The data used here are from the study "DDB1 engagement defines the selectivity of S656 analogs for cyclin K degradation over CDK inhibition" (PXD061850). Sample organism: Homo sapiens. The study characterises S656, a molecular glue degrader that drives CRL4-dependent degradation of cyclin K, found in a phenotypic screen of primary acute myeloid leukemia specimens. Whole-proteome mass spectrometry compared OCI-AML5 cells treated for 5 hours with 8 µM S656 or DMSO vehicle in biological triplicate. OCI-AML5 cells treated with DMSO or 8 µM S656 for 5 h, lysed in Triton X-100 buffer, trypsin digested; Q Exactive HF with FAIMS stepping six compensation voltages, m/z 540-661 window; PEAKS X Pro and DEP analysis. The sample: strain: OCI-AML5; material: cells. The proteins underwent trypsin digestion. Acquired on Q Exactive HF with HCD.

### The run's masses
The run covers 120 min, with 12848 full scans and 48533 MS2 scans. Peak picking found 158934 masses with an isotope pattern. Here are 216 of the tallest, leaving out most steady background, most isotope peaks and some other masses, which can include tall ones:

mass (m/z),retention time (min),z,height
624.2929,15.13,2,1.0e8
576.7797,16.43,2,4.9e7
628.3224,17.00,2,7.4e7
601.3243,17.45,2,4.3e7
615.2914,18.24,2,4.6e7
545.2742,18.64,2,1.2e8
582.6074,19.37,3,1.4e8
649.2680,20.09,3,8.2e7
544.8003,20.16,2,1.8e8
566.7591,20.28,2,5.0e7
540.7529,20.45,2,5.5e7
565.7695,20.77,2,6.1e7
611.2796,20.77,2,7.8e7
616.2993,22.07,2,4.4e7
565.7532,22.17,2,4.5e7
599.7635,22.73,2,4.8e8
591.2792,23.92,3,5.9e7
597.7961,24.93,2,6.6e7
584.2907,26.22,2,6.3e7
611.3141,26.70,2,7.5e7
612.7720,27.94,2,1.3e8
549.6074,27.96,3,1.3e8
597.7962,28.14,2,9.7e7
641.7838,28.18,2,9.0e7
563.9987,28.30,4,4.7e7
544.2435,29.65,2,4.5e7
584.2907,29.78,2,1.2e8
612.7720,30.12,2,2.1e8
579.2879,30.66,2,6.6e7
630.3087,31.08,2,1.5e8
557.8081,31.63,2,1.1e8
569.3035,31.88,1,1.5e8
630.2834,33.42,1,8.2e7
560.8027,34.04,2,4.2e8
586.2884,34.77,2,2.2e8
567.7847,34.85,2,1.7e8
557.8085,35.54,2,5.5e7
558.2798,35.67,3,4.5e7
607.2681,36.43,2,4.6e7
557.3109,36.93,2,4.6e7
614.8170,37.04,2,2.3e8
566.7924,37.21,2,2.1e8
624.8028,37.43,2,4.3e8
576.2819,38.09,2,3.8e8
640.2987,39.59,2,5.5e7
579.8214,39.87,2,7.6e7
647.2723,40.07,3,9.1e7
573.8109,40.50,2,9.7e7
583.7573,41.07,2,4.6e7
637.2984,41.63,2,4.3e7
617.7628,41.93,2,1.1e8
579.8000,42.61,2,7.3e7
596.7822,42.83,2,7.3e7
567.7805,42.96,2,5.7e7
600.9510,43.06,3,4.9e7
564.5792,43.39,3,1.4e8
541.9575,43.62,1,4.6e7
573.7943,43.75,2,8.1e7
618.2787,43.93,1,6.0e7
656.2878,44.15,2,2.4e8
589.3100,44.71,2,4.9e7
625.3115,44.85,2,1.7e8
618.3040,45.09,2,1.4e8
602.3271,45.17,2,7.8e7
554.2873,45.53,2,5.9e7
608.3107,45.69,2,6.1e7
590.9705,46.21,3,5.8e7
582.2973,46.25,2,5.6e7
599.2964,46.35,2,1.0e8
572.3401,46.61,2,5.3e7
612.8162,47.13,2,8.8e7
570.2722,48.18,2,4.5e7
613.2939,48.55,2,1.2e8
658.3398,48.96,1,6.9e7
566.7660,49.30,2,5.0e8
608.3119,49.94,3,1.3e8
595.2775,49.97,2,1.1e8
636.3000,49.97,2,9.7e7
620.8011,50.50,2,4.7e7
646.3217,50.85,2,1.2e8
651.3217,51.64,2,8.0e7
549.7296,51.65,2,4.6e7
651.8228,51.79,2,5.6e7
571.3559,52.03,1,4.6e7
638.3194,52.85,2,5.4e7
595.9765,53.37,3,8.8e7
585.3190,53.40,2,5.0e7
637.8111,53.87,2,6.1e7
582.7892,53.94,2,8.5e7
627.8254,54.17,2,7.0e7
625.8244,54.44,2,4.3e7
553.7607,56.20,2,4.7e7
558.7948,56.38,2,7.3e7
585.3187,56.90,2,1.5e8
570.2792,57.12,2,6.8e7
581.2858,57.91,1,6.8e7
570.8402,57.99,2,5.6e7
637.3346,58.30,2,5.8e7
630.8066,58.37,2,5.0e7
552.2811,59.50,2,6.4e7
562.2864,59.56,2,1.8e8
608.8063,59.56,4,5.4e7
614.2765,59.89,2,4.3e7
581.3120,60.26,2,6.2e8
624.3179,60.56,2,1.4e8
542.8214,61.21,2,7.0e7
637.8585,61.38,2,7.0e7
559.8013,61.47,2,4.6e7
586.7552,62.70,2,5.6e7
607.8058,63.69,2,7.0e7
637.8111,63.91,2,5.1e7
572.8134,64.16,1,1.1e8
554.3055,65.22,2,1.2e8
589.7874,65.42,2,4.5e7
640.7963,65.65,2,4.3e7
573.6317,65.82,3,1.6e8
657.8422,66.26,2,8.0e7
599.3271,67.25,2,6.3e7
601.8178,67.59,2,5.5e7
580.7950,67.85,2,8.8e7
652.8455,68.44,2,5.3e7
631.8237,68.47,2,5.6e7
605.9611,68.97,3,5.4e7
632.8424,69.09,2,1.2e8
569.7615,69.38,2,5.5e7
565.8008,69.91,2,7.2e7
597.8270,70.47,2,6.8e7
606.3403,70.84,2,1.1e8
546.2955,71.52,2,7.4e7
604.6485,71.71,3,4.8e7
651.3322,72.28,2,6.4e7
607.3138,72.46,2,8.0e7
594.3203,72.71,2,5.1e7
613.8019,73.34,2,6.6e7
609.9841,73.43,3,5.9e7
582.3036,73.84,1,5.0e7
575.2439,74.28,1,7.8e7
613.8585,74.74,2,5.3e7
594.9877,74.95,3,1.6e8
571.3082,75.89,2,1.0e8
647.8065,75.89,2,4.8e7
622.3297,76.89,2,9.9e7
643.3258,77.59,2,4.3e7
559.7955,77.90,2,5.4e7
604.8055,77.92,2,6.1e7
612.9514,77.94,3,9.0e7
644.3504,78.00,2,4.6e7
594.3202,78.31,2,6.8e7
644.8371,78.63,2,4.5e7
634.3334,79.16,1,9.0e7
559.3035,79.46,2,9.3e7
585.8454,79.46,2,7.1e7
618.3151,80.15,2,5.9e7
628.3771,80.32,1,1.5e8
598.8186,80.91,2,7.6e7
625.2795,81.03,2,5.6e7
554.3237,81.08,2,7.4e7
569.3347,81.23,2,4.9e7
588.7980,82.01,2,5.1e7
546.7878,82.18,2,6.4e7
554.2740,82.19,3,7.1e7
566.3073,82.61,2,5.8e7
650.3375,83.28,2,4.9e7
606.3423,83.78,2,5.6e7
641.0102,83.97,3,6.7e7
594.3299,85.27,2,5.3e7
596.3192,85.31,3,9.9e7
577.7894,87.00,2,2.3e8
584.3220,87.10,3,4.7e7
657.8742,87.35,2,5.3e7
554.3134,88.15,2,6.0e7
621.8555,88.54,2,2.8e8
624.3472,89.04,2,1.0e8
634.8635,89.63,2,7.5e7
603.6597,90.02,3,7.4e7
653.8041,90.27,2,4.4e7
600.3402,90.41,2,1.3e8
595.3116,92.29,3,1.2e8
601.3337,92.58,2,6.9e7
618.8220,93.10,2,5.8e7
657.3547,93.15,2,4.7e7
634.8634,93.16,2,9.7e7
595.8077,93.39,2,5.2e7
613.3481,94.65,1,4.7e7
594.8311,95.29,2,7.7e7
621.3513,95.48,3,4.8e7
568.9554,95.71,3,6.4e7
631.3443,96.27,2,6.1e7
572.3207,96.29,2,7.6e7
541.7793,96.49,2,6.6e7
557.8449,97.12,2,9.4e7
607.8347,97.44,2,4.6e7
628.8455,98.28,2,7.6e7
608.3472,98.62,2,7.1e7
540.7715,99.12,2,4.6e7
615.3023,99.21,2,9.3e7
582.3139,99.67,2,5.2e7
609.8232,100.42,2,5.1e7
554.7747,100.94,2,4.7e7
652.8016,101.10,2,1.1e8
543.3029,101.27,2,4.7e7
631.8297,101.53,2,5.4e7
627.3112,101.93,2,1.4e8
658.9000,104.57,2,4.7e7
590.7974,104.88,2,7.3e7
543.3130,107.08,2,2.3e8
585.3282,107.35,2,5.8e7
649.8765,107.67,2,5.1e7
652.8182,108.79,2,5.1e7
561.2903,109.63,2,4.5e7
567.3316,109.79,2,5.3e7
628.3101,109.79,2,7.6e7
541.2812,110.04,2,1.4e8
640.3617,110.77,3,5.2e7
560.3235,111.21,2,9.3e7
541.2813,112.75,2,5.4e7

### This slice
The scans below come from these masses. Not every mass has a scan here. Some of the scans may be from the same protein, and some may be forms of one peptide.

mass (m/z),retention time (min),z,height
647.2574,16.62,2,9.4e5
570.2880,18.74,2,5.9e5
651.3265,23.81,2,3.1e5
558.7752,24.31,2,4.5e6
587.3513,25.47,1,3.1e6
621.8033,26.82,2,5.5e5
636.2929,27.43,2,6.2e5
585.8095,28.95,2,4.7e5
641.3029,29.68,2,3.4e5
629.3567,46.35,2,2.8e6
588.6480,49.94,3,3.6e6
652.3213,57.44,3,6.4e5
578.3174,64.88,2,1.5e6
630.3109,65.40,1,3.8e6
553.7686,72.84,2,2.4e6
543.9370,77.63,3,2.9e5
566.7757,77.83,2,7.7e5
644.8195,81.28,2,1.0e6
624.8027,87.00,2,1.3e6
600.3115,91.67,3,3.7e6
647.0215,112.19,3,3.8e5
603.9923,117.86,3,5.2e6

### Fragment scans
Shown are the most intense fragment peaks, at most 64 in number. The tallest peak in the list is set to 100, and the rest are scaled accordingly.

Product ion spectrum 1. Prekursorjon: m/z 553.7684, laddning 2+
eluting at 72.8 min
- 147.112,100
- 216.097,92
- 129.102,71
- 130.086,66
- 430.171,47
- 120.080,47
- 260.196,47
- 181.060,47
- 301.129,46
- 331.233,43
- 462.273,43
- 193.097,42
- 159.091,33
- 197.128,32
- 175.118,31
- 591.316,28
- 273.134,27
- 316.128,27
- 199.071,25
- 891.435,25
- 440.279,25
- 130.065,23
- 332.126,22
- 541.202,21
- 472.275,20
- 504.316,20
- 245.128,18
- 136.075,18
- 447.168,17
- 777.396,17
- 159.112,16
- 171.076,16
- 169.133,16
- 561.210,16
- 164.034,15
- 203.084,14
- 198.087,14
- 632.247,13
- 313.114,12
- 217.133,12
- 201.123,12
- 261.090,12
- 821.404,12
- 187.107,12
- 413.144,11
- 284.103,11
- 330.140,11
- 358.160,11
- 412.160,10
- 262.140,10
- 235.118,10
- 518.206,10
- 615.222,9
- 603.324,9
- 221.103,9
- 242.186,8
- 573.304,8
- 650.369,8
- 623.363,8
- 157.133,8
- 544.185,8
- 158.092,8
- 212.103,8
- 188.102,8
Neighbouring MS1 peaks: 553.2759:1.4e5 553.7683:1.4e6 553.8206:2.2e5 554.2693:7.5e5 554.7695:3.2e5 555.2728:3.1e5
Hits:
  SQNWEMAIK [99%]
Protein: Peptidyl-prolyl cis-trans isomerase D (PPID, Q08752)
Explained peaks: 147.11 is y1, 216.10 is b2, 129.10 is y1-H2O, 130.09 is y1-NH3, 430.17 is int NWE, 260.20 is y2, 331.23 is y3, 462.27 is y4, 159.09 is W immonium, 591.32 is y5, 199.07 is b2-NH3, 891.44 is y7, 332.13 is int EMA, 447.17 is int WEM, 777.40 is y6, 561.21 is int NWEM, 198.09 is b2-H2O, 313.11 is b3-NH3, 330.14 is b3, 412.16 is int NWE-H2O, 518.21 is int WEMA, 242.19 is y2-H2O, 573.30 is y5-H2O, 188.10 is a2

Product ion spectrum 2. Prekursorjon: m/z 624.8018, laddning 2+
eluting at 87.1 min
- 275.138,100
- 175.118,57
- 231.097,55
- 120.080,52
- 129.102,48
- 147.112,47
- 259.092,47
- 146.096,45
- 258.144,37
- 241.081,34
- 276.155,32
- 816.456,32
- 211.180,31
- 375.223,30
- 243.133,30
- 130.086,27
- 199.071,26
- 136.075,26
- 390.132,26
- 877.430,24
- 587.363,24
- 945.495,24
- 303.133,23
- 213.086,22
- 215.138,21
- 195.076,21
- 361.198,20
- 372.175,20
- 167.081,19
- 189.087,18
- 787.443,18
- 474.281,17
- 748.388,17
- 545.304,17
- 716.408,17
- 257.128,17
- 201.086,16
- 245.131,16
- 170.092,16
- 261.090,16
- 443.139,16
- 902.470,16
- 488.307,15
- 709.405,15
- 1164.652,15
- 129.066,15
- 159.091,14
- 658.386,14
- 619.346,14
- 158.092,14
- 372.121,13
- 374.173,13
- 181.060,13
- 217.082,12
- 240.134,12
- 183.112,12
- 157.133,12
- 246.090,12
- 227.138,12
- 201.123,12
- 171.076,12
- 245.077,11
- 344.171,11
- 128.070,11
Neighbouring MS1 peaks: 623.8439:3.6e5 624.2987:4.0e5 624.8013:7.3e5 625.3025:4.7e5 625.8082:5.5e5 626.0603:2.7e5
Hits:
  EELEEMLVEK [90%]
Protein: Small ribosomal subunit protein uS9m (MRPS9, P82933)
Explained peaks: 231.10 is a2, 129.10 is y1-H2O, 147.11 is y1, 259.09 is b2, 258.14 is y2-H2O, 241.08 is b2-H2O, 276.16 is y2, 375.22 is y3, 130.09 is y1-NH3, 390.13 is int EEM, 877.43 is y7, 372.18 is b3, 748.39 is y6, 488.31 is y4, 619.35 is y5, 372.12 is int EEM-H2O, 374.17 is int EML

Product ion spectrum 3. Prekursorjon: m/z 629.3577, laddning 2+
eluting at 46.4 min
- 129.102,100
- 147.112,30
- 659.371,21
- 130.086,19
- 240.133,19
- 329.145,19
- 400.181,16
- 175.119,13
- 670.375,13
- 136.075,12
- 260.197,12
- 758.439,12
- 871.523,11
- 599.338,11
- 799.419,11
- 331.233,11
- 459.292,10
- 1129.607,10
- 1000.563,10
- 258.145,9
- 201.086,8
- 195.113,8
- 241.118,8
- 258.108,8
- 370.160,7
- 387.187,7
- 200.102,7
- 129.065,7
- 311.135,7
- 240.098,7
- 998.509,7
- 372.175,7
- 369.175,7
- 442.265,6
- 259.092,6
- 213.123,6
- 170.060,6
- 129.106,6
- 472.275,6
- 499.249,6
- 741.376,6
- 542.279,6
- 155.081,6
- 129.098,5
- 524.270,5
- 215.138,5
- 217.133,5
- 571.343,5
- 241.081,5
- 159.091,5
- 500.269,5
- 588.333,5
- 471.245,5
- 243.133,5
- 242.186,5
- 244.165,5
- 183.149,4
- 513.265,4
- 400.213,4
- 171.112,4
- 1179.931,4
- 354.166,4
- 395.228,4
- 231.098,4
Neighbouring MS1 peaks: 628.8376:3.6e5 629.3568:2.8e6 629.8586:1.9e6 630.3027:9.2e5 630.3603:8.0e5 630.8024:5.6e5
Hits:
  KEELVAEQALK [50%]
  KEELVAEQAIK [50%]
Protein: eIF5-mimic protein 1 (BZW2, Q9Y6E2) (or a close relative)
Explained peaks, taking the likeliest candidate: 129.10 is y1-H2O, 147.11 is y1, 659.37 is y6, 130.09 is y1-NH3, 240.13 is b2-H2O, 329.15 is int AEQ, 400.18 is int AEQA, 670.38 is b6, 260.20 is y2, 758.44 is y7, 871.52 is y8, 599.34 is b5, 799.42 is b7, 331.23 is y3, 459.29 is y4, 1129.61 is y10, 1000.56 is y9, 258.15 is b2, 201.09 is int AE, 241.12 is b2-NH3, 258.11 is int EQ, 370.16 is b3-NH3, 387.19 is b3, 200.10 is int QA, 311.14 is int AEQ-H2O, 240.10 is int EQ-H2O, 998.51 is b9, 372.18 is int EEL, 369.18 is b3-H2O, 442.27 is y4-NH3, 259.09 is int EE, 472.28 is a4, 215.14 is int EL-CO, 571.34 is a5, 241.08 is int EE-H2O, 500.27 is b4, 588.33 is y5, 471.25 is int EELV, 243.13 is int EL, 242.19 is y2-H2O, 400.21 is b7^2+, 171.11 is int VA, 354.17 is int EEL-H2O, 231.10 is int EE-CO

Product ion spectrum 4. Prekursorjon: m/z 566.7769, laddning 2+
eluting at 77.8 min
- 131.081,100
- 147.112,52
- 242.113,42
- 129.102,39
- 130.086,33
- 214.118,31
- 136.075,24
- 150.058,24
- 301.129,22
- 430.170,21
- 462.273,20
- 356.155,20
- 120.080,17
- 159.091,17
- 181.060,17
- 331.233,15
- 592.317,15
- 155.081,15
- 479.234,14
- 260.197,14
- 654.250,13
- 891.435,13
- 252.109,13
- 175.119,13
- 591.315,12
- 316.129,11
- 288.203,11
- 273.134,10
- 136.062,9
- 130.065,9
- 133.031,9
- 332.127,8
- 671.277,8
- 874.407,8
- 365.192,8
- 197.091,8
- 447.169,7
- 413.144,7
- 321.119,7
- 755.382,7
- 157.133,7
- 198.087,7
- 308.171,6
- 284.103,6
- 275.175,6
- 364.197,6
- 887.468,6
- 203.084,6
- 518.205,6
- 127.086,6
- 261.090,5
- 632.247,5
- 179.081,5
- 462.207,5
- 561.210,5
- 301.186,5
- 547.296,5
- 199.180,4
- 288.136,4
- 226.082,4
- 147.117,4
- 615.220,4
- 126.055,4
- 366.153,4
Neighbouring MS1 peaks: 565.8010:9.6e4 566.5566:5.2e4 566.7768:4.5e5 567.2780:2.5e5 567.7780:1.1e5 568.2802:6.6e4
Compared with scan 1, the neutral mass is about 26.02 Da heavier. Shared peaks include scan 1's y1, y2, y3, y4, y5 and y7. Shifted by that mass: that scan's b2 to 242.11, b3 to 356.16.
Hits:
  (+26)-SQNWEMAIK [85%]
Protein: Peptidyl-prolyl cis-trans isomerase D (PPID, Q08752)
Explained peaks: 147.11 is y1, 242.11 is b2, 129.10 is y1-H2O, 130.09 is y1-NH3, 214.12 is a2, 430.17 is int NWE, 462.27 is y4, 356.16 is b3, 159.09 is W immonium, 331.23 is y3, 260.20 is y2, 654.25 is b5-NH3, 891.44 is y7, 591.32 is y5, 332.13 is int EMA, 671.28 is b5, 874.41 is y7-NH3, 447.17 is int WEM, 518.21 is int WEMA, 561.21 is int NWEM

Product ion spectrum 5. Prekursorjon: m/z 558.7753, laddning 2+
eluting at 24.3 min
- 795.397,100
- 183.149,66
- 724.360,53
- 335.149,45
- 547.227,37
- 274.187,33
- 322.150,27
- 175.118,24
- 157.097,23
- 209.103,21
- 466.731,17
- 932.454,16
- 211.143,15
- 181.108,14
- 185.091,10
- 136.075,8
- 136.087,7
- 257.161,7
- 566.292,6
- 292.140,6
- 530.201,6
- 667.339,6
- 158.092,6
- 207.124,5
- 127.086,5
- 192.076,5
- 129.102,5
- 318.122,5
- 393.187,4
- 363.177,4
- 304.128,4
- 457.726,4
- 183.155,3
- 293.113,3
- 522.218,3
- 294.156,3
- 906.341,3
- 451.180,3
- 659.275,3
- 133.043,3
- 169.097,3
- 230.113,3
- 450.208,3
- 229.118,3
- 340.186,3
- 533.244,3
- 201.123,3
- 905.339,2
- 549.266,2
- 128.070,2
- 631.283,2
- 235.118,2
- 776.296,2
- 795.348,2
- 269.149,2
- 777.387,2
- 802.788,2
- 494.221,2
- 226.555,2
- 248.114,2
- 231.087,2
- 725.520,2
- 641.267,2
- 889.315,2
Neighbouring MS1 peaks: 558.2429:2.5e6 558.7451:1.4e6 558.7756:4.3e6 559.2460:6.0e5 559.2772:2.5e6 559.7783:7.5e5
Hits:
  (+26)-SAHAGTYEVR [85%]
Protein: Translocon-associated protein subunit delta (SSR4, P51571)
Explained peaks: 795.40 is y7, 724.36 is y6, 274.19 is y2, 322.15 is b3, 175.12 is y1, 157.10 is a2, 209.10 is int AH, 466.73 is y8^2+, 932.45 is y8, 181.11 is int AH-CO, 185.09 is b2, 136.08 is Y immonium, 257.16 is y2-NH3, 566.29 is y4, 667.34 is y5, 158.09 is y1-NH3, 393.19 is b4, 457.73 is y8-H2O^2+, 293.11 is int YE, 294.16 is a3, 451.18 is int GTYE, 230.11 is int AGT, 450.21 is b5, 229.12 is int EV, 533.24 is b6-H2O, 201.12 is int EV-CO, 549.27 is y4-NH3, 777.39 is y7-H2O

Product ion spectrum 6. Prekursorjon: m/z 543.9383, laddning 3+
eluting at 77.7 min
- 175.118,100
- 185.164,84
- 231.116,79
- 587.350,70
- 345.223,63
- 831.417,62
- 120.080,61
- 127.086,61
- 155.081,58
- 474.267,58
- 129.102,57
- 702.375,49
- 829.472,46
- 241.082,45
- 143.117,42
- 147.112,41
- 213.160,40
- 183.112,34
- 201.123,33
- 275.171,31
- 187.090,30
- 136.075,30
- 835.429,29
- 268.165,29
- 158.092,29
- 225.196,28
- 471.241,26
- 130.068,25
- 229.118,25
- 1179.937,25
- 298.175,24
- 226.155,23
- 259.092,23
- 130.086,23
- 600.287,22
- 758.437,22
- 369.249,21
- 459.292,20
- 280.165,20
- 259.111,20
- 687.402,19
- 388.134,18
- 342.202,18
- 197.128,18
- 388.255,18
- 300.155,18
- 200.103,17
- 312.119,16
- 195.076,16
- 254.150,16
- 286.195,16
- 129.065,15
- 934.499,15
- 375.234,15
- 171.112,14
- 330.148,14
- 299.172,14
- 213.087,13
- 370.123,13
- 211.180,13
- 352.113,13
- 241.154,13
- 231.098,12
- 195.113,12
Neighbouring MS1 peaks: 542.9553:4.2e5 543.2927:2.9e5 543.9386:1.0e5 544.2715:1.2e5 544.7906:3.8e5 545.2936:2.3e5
Hits:
  IVEEEAQEDLEGLR [99%]
Protein: Apolipoprotein B receptor (APOBR, Q0VD83)
Explained peaks: 175.12 is y1, 185.16 is a2, 587.35 is y5, 345.22 is y3, 831.42 is y7, 474.27 is y4, 702.38 is y6, 213.16 is b2, 158.09 is y1-NH3, 471.24 is b4, 600.29 is b5, 388.13 is int EEE, 342.20 is b3, 300.16 is int LEG, 370.12 is int EEE-H2O

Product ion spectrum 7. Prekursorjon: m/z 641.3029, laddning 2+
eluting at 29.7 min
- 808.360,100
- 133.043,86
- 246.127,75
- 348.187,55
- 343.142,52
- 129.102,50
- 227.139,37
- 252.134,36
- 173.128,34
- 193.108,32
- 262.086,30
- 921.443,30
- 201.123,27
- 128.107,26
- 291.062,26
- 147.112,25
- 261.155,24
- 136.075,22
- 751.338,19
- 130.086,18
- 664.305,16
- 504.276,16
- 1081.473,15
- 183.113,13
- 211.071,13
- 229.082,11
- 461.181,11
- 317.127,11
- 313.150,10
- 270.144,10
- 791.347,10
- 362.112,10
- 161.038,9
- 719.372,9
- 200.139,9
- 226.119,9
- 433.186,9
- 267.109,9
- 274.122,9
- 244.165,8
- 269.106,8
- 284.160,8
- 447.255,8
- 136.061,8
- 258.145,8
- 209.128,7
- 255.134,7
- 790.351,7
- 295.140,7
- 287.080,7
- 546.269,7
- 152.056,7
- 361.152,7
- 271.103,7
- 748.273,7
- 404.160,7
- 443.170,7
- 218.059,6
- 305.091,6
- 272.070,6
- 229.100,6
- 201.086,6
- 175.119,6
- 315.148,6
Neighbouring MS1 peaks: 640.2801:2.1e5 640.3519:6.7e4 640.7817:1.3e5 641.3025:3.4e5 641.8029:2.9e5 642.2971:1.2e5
Hits:
  VTC(cam)IGSC(cam)GVSNK [99%]
Protein: Arrestin domain-containing protein 1 (ARRDC1, Q8N5I2)
Explained peaks: 808.36 is y8, 133.04 is C(cam) immonium, 246.13 is int C(cam)I-CO, 348.19 is y3, 343.14 is b3-H2O, 129.10 is y1-H2O, 173.13 is a2, 262.09 is int TC(cam), 921.44 is y9, 201.12 is b2, 147.11 is y1, 261.16 is y2, 751.34 is y7, 130.09 is y1-NH3, 664.31 is y6, 504.28 is y5, 1081.47 is y10, 183.11 is b2-H2O, 317.13 is int C(cam)GV, 362.11 is int GSC(cam)G, 274.12 is int C(cam)I, 447.26 is y4, 258.15 is int IGS, 790.35 is y8-H2O, 287.08 is int GSC(cam)-H2O, 361.15 is b3, 404.16 is int SC(cam)GV, 218.06 is int C(cam)G, 305.09 is int GSC(cam)

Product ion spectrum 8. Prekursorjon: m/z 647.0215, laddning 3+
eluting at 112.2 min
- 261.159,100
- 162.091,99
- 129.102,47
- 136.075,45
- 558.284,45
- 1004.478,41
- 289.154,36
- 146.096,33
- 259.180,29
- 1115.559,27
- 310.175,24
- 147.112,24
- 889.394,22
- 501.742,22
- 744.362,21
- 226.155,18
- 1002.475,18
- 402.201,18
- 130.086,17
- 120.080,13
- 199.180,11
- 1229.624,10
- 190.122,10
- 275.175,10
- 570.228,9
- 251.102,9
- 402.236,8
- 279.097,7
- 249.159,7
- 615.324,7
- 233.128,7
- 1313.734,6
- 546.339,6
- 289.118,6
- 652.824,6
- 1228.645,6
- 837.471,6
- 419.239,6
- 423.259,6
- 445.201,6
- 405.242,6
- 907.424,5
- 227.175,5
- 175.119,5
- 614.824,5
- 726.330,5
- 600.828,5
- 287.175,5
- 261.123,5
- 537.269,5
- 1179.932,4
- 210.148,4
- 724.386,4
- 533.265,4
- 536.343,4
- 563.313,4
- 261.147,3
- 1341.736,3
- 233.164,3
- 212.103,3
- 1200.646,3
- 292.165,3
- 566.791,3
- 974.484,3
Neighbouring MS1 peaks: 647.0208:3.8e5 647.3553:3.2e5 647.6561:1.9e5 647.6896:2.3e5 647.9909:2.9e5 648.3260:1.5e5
Hits:
  (+26)-VYLLYRPGHYDILYK [80%]
Protein: Ubiquitin thioesterase OTUB1 (OTUB1, Q96FW1), if the peptide is right
Explained peaks: 261.16 is a2, 129.10 is y1-H2O, 136.08 is Y immonium, 289.15 is b2, 310.18 is y2, 147.11 is y1, 130.09 is y1-NH3, 570.23 is int PGHYD, 402.24 is b3, 546.34 is int LLYR, 423.26 is y3, 536.34 is y4, 563.31 is b9^2+, 292.17 is y2-H2O

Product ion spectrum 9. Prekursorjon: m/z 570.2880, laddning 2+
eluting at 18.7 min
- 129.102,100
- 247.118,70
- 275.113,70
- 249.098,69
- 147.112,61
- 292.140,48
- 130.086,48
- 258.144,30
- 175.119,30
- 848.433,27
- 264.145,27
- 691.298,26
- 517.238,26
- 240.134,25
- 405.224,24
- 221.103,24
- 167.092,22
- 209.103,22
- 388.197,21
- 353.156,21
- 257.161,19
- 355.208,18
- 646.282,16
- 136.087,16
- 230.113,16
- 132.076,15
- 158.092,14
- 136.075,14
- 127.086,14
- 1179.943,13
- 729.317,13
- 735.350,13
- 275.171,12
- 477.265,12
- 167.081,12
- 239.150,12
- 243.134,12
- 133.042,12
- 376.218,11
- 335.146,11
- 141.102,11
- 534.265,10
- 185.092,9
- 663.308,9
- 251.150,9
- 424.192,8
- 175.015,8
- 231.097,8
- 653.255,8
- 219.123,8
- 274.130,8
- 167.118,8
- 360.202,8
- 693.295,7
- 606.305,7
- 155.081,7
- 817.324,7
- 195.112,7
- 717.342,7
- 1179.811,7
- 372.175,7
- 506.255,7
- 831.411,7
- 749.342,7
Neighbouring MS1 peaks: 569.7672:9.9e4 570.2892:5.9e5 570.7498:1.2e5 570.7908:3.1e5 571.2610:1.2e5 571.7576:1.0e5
Hits:
  (+26)-QHLEETTQK [80%]
Protein: Nucleoprotein TPR (TPR, P12270), if the peptide is right
Explained peaks: 129.10 is y1-H2O, 275.11 is b2-NH3, 147.11 is y1, 292.14 is b2, 130.09 is y1-NH3, 258.14 is y2-NH3, 848.43 is y7, 264.15 is a2, 517.24 is b4-NH3, 405.22 is b3, 388.20 is b3-NH3, 257.16 is y2-H2O, 646.28 is b5-NH3, 230.11 is int TQ, 127.09 is a1, 735.35 is y6, 275.17 is y2, 477.27 is y4, 243.13 is int LE, 376.22 is y3, 534.27 is b4, 663.31 is b5, 251.15 is int HL, 231.10 is int ET, 274.13 is b2-H2O, 606.31 is y5, 155.08 is b1, 717.34 is y6-H2O, 372.18 is int LEE, 831.41 is y7-NH3

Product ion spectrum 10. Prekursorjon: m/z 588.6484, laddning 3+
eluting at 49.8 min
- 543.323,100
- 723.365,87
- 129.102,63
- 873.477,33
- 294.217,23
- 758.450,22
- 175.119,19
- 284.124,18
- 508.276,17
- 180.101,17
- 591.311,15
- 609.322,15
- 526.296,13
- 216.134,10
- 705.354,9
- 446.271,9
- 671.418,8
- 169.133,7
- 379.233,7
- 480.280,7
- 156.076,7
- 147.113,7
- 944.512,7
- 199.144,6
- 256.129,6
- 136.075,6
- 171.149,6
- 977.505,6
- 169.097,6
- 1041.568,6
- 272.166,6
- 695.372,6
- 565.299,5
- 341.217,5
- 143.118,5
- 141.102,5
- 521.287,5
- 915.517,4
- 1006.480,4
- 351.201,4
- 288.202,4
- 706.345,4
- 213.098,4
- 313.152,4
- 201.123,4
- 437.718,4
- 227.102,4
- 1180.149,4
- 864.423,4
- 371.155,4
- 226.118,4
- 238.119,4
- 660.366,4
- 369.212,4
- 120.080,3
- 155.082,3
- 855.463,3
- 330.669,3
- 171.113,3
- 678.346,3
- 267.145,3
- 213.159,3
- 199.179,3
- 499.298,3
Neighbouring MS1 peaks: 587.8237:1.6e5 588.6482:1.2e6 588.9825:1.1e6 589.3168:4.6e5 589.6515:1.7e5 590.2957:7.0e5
Hits: unassigned

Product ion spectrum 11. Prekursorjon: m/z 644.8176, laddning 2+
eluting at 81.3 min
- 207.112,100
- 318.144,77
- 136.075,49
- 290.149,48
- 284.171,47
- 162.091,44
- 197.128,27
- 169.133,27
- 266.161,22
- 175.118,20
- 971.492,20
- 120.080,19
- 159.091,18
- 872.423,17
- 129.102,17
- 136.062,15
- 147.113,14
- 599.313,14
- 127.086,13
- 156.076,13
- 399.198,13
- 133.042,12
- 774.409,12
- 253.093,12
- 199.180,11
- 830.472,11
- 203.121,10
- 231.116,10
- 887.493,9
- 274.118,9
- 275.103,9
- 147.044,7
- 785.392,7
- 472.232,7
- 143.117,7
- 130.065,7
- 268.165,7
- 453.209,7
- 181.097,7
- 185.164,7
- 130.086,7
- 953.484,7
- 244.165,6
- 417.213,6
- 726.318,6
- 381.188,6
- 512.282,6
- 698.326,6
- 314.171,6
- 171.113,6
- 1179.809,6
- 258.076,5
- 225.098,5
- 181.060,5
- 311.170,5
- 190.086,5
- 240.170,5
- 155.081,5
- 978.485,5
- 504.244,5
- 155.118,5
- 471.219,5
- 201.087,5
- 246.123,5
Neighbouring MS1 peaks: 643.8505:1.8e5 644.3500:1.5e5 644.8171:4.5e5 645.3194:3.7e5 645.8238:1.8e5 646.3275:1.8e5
Hits:
  (+26)-YQVSWSLDHK [90%]
Protein: Translocon-associated protein subunit delta (SSR4, P51571)
Explained peaks: 318.14 is b2, 136.08 is Y immonium, 290.15 is a2, 284.17 is y2, 162.09 is a1, 266.16 is y2-H2O, 971.49 is y8, 159.09 is W immonium, 872.42 is y7, 129.10 is y1-H2O, 147.11 is y1, 599.31 is y5, 399.20 is y3, 253.09 is int DH, 274.12 is int SW, 785.39 is y6, 453.21 is int SLDH, 130.09 is y1-NH3, 953.48 is y8-H2O, 417.21 is b3, 381.19 is y3-H2O, 512.28 is y4, 225.10 is int DH-CO, 190.09 is b1, 504.24 is b4, 246.12 is int SW-CO

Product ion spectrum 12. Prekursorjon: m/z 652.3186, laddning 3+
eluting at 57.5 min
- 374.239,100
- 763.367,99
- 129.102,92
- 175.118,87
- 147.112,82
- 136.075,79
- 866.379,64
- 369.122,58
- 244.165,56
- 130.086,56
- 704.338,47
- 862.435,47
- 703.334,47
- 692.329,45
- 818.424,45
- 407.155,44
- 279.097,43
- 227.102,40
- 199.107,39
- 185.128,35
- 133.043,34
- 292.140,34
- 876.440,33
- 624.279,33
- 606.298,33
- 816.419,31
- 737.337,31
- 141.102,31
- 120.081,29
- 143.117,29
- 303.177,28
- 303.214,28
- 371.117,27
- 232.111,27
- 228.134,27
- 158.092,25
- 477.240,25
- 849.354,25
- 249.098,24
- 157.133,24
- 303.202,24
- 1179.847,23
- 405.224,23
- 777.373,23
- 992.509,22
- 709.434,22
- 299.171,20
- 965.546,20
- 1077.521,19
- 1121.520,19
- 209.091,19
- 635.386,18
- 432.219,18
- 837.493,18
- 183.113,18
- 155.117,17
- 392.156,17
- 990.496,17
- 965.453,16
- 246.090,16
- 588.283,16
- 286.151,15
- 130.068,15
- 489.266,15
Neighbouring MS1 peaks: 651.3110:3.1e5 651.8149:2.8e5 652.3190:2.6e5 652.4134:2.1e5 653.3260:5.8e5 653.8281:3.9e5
Hits:
  (+26)-QHLSNMEVQVASQSSQR [90%]
Protein: Nucleoprotein TPR (TPR, P12270)
Explained peaks: 763.37 is y7, 175.12 is y1, 866.38 is b7, 862.44 is y8, 692.33 is y6, 292.14 is b2, 606.30 is b5, 737.34 is b6, 303.18 is y2, 158.09 is y1-NH3, 477.24 is y4, 849.35 is b7-NH3, 405.22 is b3, 299.17 is int QVA, 990.50 is y9, 965.45 is b8, 588.28 is b5-H2O, 286.15 is y2-NH3

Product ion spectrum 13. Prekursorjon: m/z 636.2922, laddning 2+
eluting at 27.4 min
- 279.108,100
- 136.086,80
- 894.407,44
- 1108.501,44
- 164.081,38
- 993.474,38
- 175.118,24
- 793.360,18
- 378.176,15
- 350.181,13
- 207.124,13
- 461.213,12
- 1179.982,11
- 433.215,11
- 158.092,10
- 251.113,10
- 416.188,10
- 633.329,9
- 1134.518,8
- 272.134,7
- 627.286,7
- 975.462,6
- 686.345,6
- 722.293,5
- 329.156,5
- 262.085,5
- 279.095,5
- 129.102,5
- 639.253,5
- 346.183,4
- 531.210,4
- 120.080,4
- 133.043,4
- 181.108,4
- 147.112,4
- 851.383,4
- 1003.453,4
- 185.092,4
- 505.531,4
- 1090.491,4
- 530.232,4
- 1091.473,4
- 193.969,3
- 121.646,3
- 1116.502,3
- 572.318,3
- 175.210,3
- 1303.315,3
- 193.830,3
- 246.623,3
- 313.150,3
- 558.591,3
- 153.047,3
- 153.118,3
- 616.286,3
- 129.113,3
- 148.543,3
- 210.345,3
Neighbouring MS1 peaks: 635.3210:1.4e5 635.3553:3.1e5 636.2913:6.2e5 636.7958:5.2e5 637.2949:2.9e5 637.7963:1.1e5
Hits:
  (+26)-HDVTC(cam)TVSGGGR [90%]
Protein: Small ribosomal subunit protein uS9m (MRPS9, P82933)
Explained peaks: 279.11 is b2, 136.09 is a1, 894.41 is y9, 1108.50 is y11, 164.08 is b1, 993.47 is y10, 175.12 is y1, 793.36 is y8, 378.18 is b3, 350.18 is a3, 461.21 is b4-H2O, 433.22 is y5, 158.09 is y1-NH3, 251.11 is a2, 416.19 is y5-NH3, 633.33 is y7, 272.13 is y3-NH3, 627.29 is precursor-H2O^2+, 975.46 is y10-H2O, 722.29 is b6-H2O, 329.16 is y4-NH3, 262.09 is int TC(cam), 639.25 is b5, 346.18 is y4, 133.04 is C(cam) immonium, 1090.49 is y11-H2O, 1091.47 is y11-NH3, 129.11 is R immonium

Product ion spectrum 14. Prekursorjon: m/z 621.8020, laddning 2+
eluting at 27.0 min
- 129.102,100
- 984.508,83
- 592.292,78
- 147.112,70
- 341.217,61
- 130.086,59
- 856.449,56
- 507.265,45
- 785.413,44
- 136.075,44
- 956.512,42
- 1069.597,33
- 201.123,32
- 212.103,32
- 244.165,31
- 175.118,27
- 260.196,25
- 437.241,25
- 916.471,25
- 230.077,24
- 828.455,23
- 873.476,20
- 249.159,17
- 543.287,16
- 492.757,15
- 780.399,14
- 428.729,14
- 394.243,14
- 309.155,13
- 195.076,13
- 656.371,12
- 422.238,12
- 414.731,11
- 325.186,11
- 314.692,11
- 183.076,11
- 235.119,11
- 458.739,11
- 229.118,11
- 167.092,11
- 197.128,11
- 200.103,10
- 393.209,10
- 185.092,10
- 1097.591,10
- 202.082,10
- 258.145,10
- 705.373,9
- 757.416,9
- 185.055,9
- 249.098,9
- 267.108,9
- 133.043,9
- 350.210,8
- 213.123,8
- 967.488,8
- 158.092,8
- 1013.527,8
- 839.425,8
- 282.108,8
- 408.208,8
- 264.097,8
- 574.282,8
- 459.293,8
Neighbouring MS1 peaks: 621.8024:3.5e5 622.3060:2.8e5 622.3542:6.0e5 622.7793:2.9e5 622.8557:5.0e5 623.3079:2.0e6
Hits:
  DNPPNIPSSSSK [99%]
Protein: Mitochondrial inner membrane protein OXA1L (OXA1L, Q15070)
Explained peaks: 129.10 is y1-H2O, 592.29 is y6, 147.11 is y1, 130.09 is y1-NH3, 507.27 is y10^2+, 916.47 is y9, 230.08 is b2, 309.16 is int NPP, 422.24 is int PPNI, 325.19 is int PNI, 458.74 is y9^2+, 202.08 is a2, 705.37 is y7, 1013.53 is y10, 408.21 is y4, 574.28 is y6-H2O

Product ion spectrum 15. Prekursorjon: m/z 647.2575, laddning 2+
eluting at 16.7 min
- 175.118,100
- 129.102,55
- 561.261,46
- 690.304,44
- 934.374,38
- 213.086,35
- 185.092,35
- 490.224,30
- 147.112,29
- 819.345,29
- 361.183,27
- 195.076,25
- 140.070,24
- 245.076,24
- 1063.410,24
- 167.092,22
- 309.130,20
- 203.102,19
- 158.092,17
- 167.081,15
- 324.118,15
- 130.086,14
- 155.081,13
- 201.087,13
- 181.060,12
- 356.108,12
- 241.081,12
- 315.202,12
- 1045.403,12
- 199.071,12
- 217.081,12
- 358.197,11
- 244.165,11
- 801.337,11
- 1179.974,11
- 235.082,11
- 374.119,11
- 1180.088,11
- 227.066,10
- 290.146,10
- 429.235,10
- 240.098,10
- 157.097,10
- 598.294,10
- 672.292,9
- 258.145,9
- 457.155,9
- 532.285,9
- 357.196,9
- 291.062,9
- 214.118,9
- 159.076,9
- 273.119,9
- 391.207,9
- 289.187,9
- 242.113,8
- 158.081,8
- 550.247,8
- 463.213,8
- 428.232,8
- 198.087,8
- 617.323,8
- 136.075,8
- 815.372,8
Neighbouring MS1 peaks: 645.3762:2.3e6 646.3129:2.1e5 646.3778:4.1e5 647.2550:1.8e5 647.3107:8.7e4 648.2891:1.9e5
Hits:
  ETEDEEAEADR [99%]
Protein: Apolipoprotein B receptor (APOBR, Q0VD83)
Explained peaks: 175.12 is y1, 561.26 is y5, 690.30 is y6, 934.37 is y8, 213.09 is b2-H2O, 490.22 is y4, 819.35 is y7, 361.18 is y3, 245.08 is int ED, 1063.41 is y9, 203.10 is a2, 158.09 is y1-NH3, 201.09 is int EA, 356.11 is int EDE-H2O, 1045.40 is y9-H2O, 217.08 is int ED-CO, 801.34 is y7-H2O, 374.12 is int EDE, 227.07 is int ED-H2O, 290.15 is y2, 672.29 is y6-H2O, 457.16 is b4-H2O, 273.12 is y2-NH3

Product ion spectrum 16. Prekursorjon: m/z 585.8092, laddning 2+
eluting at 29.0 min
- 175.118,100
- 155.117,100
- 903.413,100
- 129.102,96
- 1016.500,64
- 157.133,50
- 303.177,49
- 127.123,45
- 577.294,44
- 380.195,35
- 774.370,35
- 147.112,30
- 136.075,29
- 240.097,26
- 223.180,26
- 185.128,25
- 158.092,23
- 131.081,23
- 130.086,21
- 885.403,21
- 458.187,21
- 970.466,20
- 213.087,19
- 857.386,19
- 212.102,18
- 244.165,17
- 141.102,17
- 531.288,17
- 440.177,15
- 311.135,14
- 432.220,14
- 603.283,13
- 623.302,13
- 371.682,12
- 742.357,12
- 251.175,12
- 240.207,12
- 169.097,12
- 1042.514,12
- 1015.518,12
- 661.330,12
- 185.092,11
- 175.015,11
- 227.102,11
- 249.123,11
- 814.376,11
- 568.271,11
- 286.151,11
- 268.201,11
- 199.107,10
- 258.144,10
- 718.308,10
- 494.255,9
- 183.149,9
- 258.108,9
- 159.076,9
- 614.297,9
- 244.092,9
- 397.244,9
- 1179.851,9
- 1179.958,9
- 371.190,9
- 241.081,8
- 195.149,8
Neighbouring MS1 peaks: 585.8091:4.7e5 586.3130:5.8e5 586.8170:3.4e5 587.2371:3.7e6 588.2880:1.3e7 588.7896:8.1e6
Hits:
  (+26)-KLENEVEQR [90%]
Protein: Nucleoprotein TPR (TPR, P12270)
Explained peaks: 175.12 is y1, 155.12 is b1, 903.41 is y7, 1016.50 is y8, 303.18 is y2, 127.12 is a1, 577.29 is precursor-NH3^2+, 774.37 is y6, 240.10 is int EQ-H2O, 158.09 is y1-NH3, 885.40 is y7-H2O, 531.29 is y4, 432.22 is y3, 623.30 is b5-NH3, 251.18 is b2-NH3, 240.21 is a2, 286.15 is y2-NH3, 268.20 is b2, 494.26 is b4-NH3, 258.11 is int EQ, 244.09 is int EN, 397.24 is b3

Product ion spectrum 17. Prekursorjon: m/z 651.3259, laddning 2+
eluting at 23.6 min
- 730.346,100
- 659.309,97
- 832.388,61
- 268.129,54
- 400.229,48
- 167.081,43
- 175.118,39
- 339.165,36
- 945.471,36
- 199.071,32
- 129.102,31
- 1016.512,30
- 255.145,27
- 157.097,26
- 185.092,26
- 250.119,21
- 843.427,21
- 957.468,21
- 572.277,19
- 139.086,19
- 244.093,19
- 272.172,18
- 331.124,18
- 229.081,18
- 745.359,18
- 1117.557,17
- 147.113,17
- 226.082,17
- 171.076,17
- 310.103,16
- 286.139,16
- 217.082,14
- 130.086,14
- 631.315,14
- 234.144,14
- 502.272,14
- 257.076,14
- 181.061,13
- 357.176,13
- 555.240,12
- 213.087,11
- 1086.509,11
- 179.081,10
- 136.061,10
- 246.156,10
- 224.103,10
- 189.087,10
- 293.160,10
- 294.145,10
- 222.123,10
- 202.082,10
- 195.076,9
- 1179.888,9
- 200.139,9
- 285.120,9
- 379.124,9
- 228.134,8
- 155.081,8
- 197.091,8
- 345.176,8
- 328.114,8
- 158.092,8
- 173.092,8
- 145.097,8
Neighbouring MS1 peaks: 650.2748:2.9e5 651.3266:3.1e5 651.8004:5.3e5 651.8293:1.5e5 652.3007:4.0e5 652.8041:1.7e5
Hits:
  (+26)-ASTALSNEQQAR [90%]
Protein: Nucleoprotein TPR (TPR, P12270)
Explained peaks: 832.39 is y7, 268.13 is b3-H2O, 167.08 is b2-H2O, 175.12 is y1, 339.17 is b4-H2O, 945.47 is y8, 1016.51 is y9, 157.10 is a2, 185.09 is b2, 331.12 is int SNE, 745.36 is y6, 1117.56 is y10, 286.14 is b3, 631.32 is y5, 502.27 is y4, 357.18 is b4, 246.16 is y2, 158.09 is y1-NH3

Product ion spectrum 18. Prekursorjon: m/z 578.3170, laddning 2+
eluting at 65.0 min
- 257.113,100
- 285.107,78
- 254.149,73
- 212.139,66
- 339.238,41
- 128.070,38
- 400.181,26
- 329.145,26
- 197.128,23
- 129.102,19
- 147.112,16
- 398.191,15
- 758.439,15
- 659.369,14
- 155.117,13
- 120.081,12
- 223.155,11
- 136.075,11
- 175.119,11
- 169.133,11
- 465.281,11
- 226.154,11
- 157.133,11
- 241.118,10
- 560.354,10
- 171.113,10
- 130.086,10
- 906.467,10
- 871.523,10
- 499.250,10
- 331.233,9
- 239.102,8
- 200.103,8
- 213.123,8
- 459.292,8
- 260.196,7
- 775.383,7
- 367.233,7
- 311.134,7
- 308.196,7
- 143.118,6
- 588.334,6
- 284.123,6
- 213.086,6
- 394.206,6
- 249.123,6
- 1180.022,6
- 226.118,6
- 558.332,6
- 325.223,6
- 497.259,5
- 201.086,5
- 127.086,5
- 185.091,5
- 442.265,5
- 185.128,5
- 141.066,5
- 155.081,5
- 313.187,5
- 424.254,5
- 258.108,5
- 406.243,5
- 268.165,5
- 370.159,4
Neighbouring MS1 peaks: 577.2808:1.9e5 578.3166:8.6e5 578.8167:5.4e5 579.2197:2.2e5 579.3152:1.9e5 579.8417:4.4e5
Hits:
  (+26)-EELVAEQAIK [85%]
  (+26)-EELVAEQALK [5%]
Protein: eIF5-mimic protein 1 (BZW2, Q9Y6E2) (or a close relative)
Explained peaks, taking the likeliest candidate: 257.11 is a2, 285.11 is b2, 128.07 is a1, 400.18 is int AEQA, 329.15 is int AEQ, 129.10 is y1-H2O, 147.11 is y1, 398.19 is b3, 758.44 is y7, 659.37 is y6, 130.09 is y1-NH3, 871.52 is y8, 331.23 is y3, 459.29 is y4, 260.20 is y2, 311.13 is int AEQ-H2O, 588.33 is y5, 497.26 is b4, 442.27 is y4-NH3, 313.19 is int QAI

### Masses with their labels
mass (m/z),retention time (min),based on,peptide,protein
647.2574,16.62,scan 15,ETEDEEAEADR,APOBR
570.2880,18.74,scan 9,(+26)-QHLEETTQK (uncertain),"TPR, if the peptide is right"
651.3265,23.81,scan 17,(+26)-ASTALSNEQQAR,TPR
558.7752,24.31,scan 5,(+26)-SAHAGTYEVR,SSR4
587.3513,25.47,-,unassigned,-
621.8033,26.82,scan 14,DNPPNIPSSSSK,OXA1L
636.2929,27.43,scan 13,(+26)-HDVTC(cam)TVSGGGR,MRPS9
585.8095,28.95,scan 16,(+26)-KLENEVEQR,TPR
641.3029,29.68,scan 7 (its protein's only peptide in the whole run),VTC(cam)IGSC(cam)GVSNK,ARRDC1 (rests on one peptide)
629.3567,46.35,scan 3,KEELVAEQALK (I or L uncertain),BZW2 (or a close relative)
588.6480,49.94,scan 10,unassigned,-
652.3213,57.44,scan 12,(+26)-QHLSNMEVQVASQSSQR,TPR
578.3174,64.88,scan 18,(+26)-EELVAEQAIK,BZW2 (or a close relative)
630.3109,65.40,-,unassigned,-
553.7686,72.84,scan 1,SQNWEMAIK,PPID
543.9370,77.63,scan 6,IVEEEAQEDLEGLR,APOBR
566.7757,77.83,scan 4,(+26)-SQNWEMAIK,PPID
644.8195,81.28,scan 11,(+26)-YQVSWSLDHK,SSR4
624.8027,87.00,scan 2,EELEEMLVEK,MRPS9
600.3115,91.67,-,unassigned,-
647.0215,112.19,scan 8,(+26)-VYLLYRPGHYDILYK (uncertain),"OTUB1, if the peptide is right"
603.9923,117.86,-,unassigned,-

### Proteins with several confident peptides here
- Scans 2 and 13: 2 peptides of Small ribosomal subunit protein uS9m (MRPS9, P82933). These scans cover residues 203-212 and 326-337 of its 396 residues.
- Scans 3 and 18: 2 peptides of eIF5-mimic protein 1 (BZW2, Q9Y6E2). These scans cover residues 310-320 of its 419 residues. Each could also come from a close relative.
- Scans 5 and 11: 2 peptides of Translocon-associated protein subunit delta (SSR4, P51571). These scans cover residues 86-105 of its 173 residues.
- Scans 6 and 15: 2 peptides of Apolipoprotein B receptor (APOBR, Q0VD83). These scans cover residues 58-71 and 724-734 of its 1097 residues.
- Scans 12, 16 and 17: 3 peptides of Nucleoprotein TPR (TPR, P12270). These scans cover residues 854-862, 906-922 and 1054-1065 of its 2363 residues. Scan 9 may belong here too.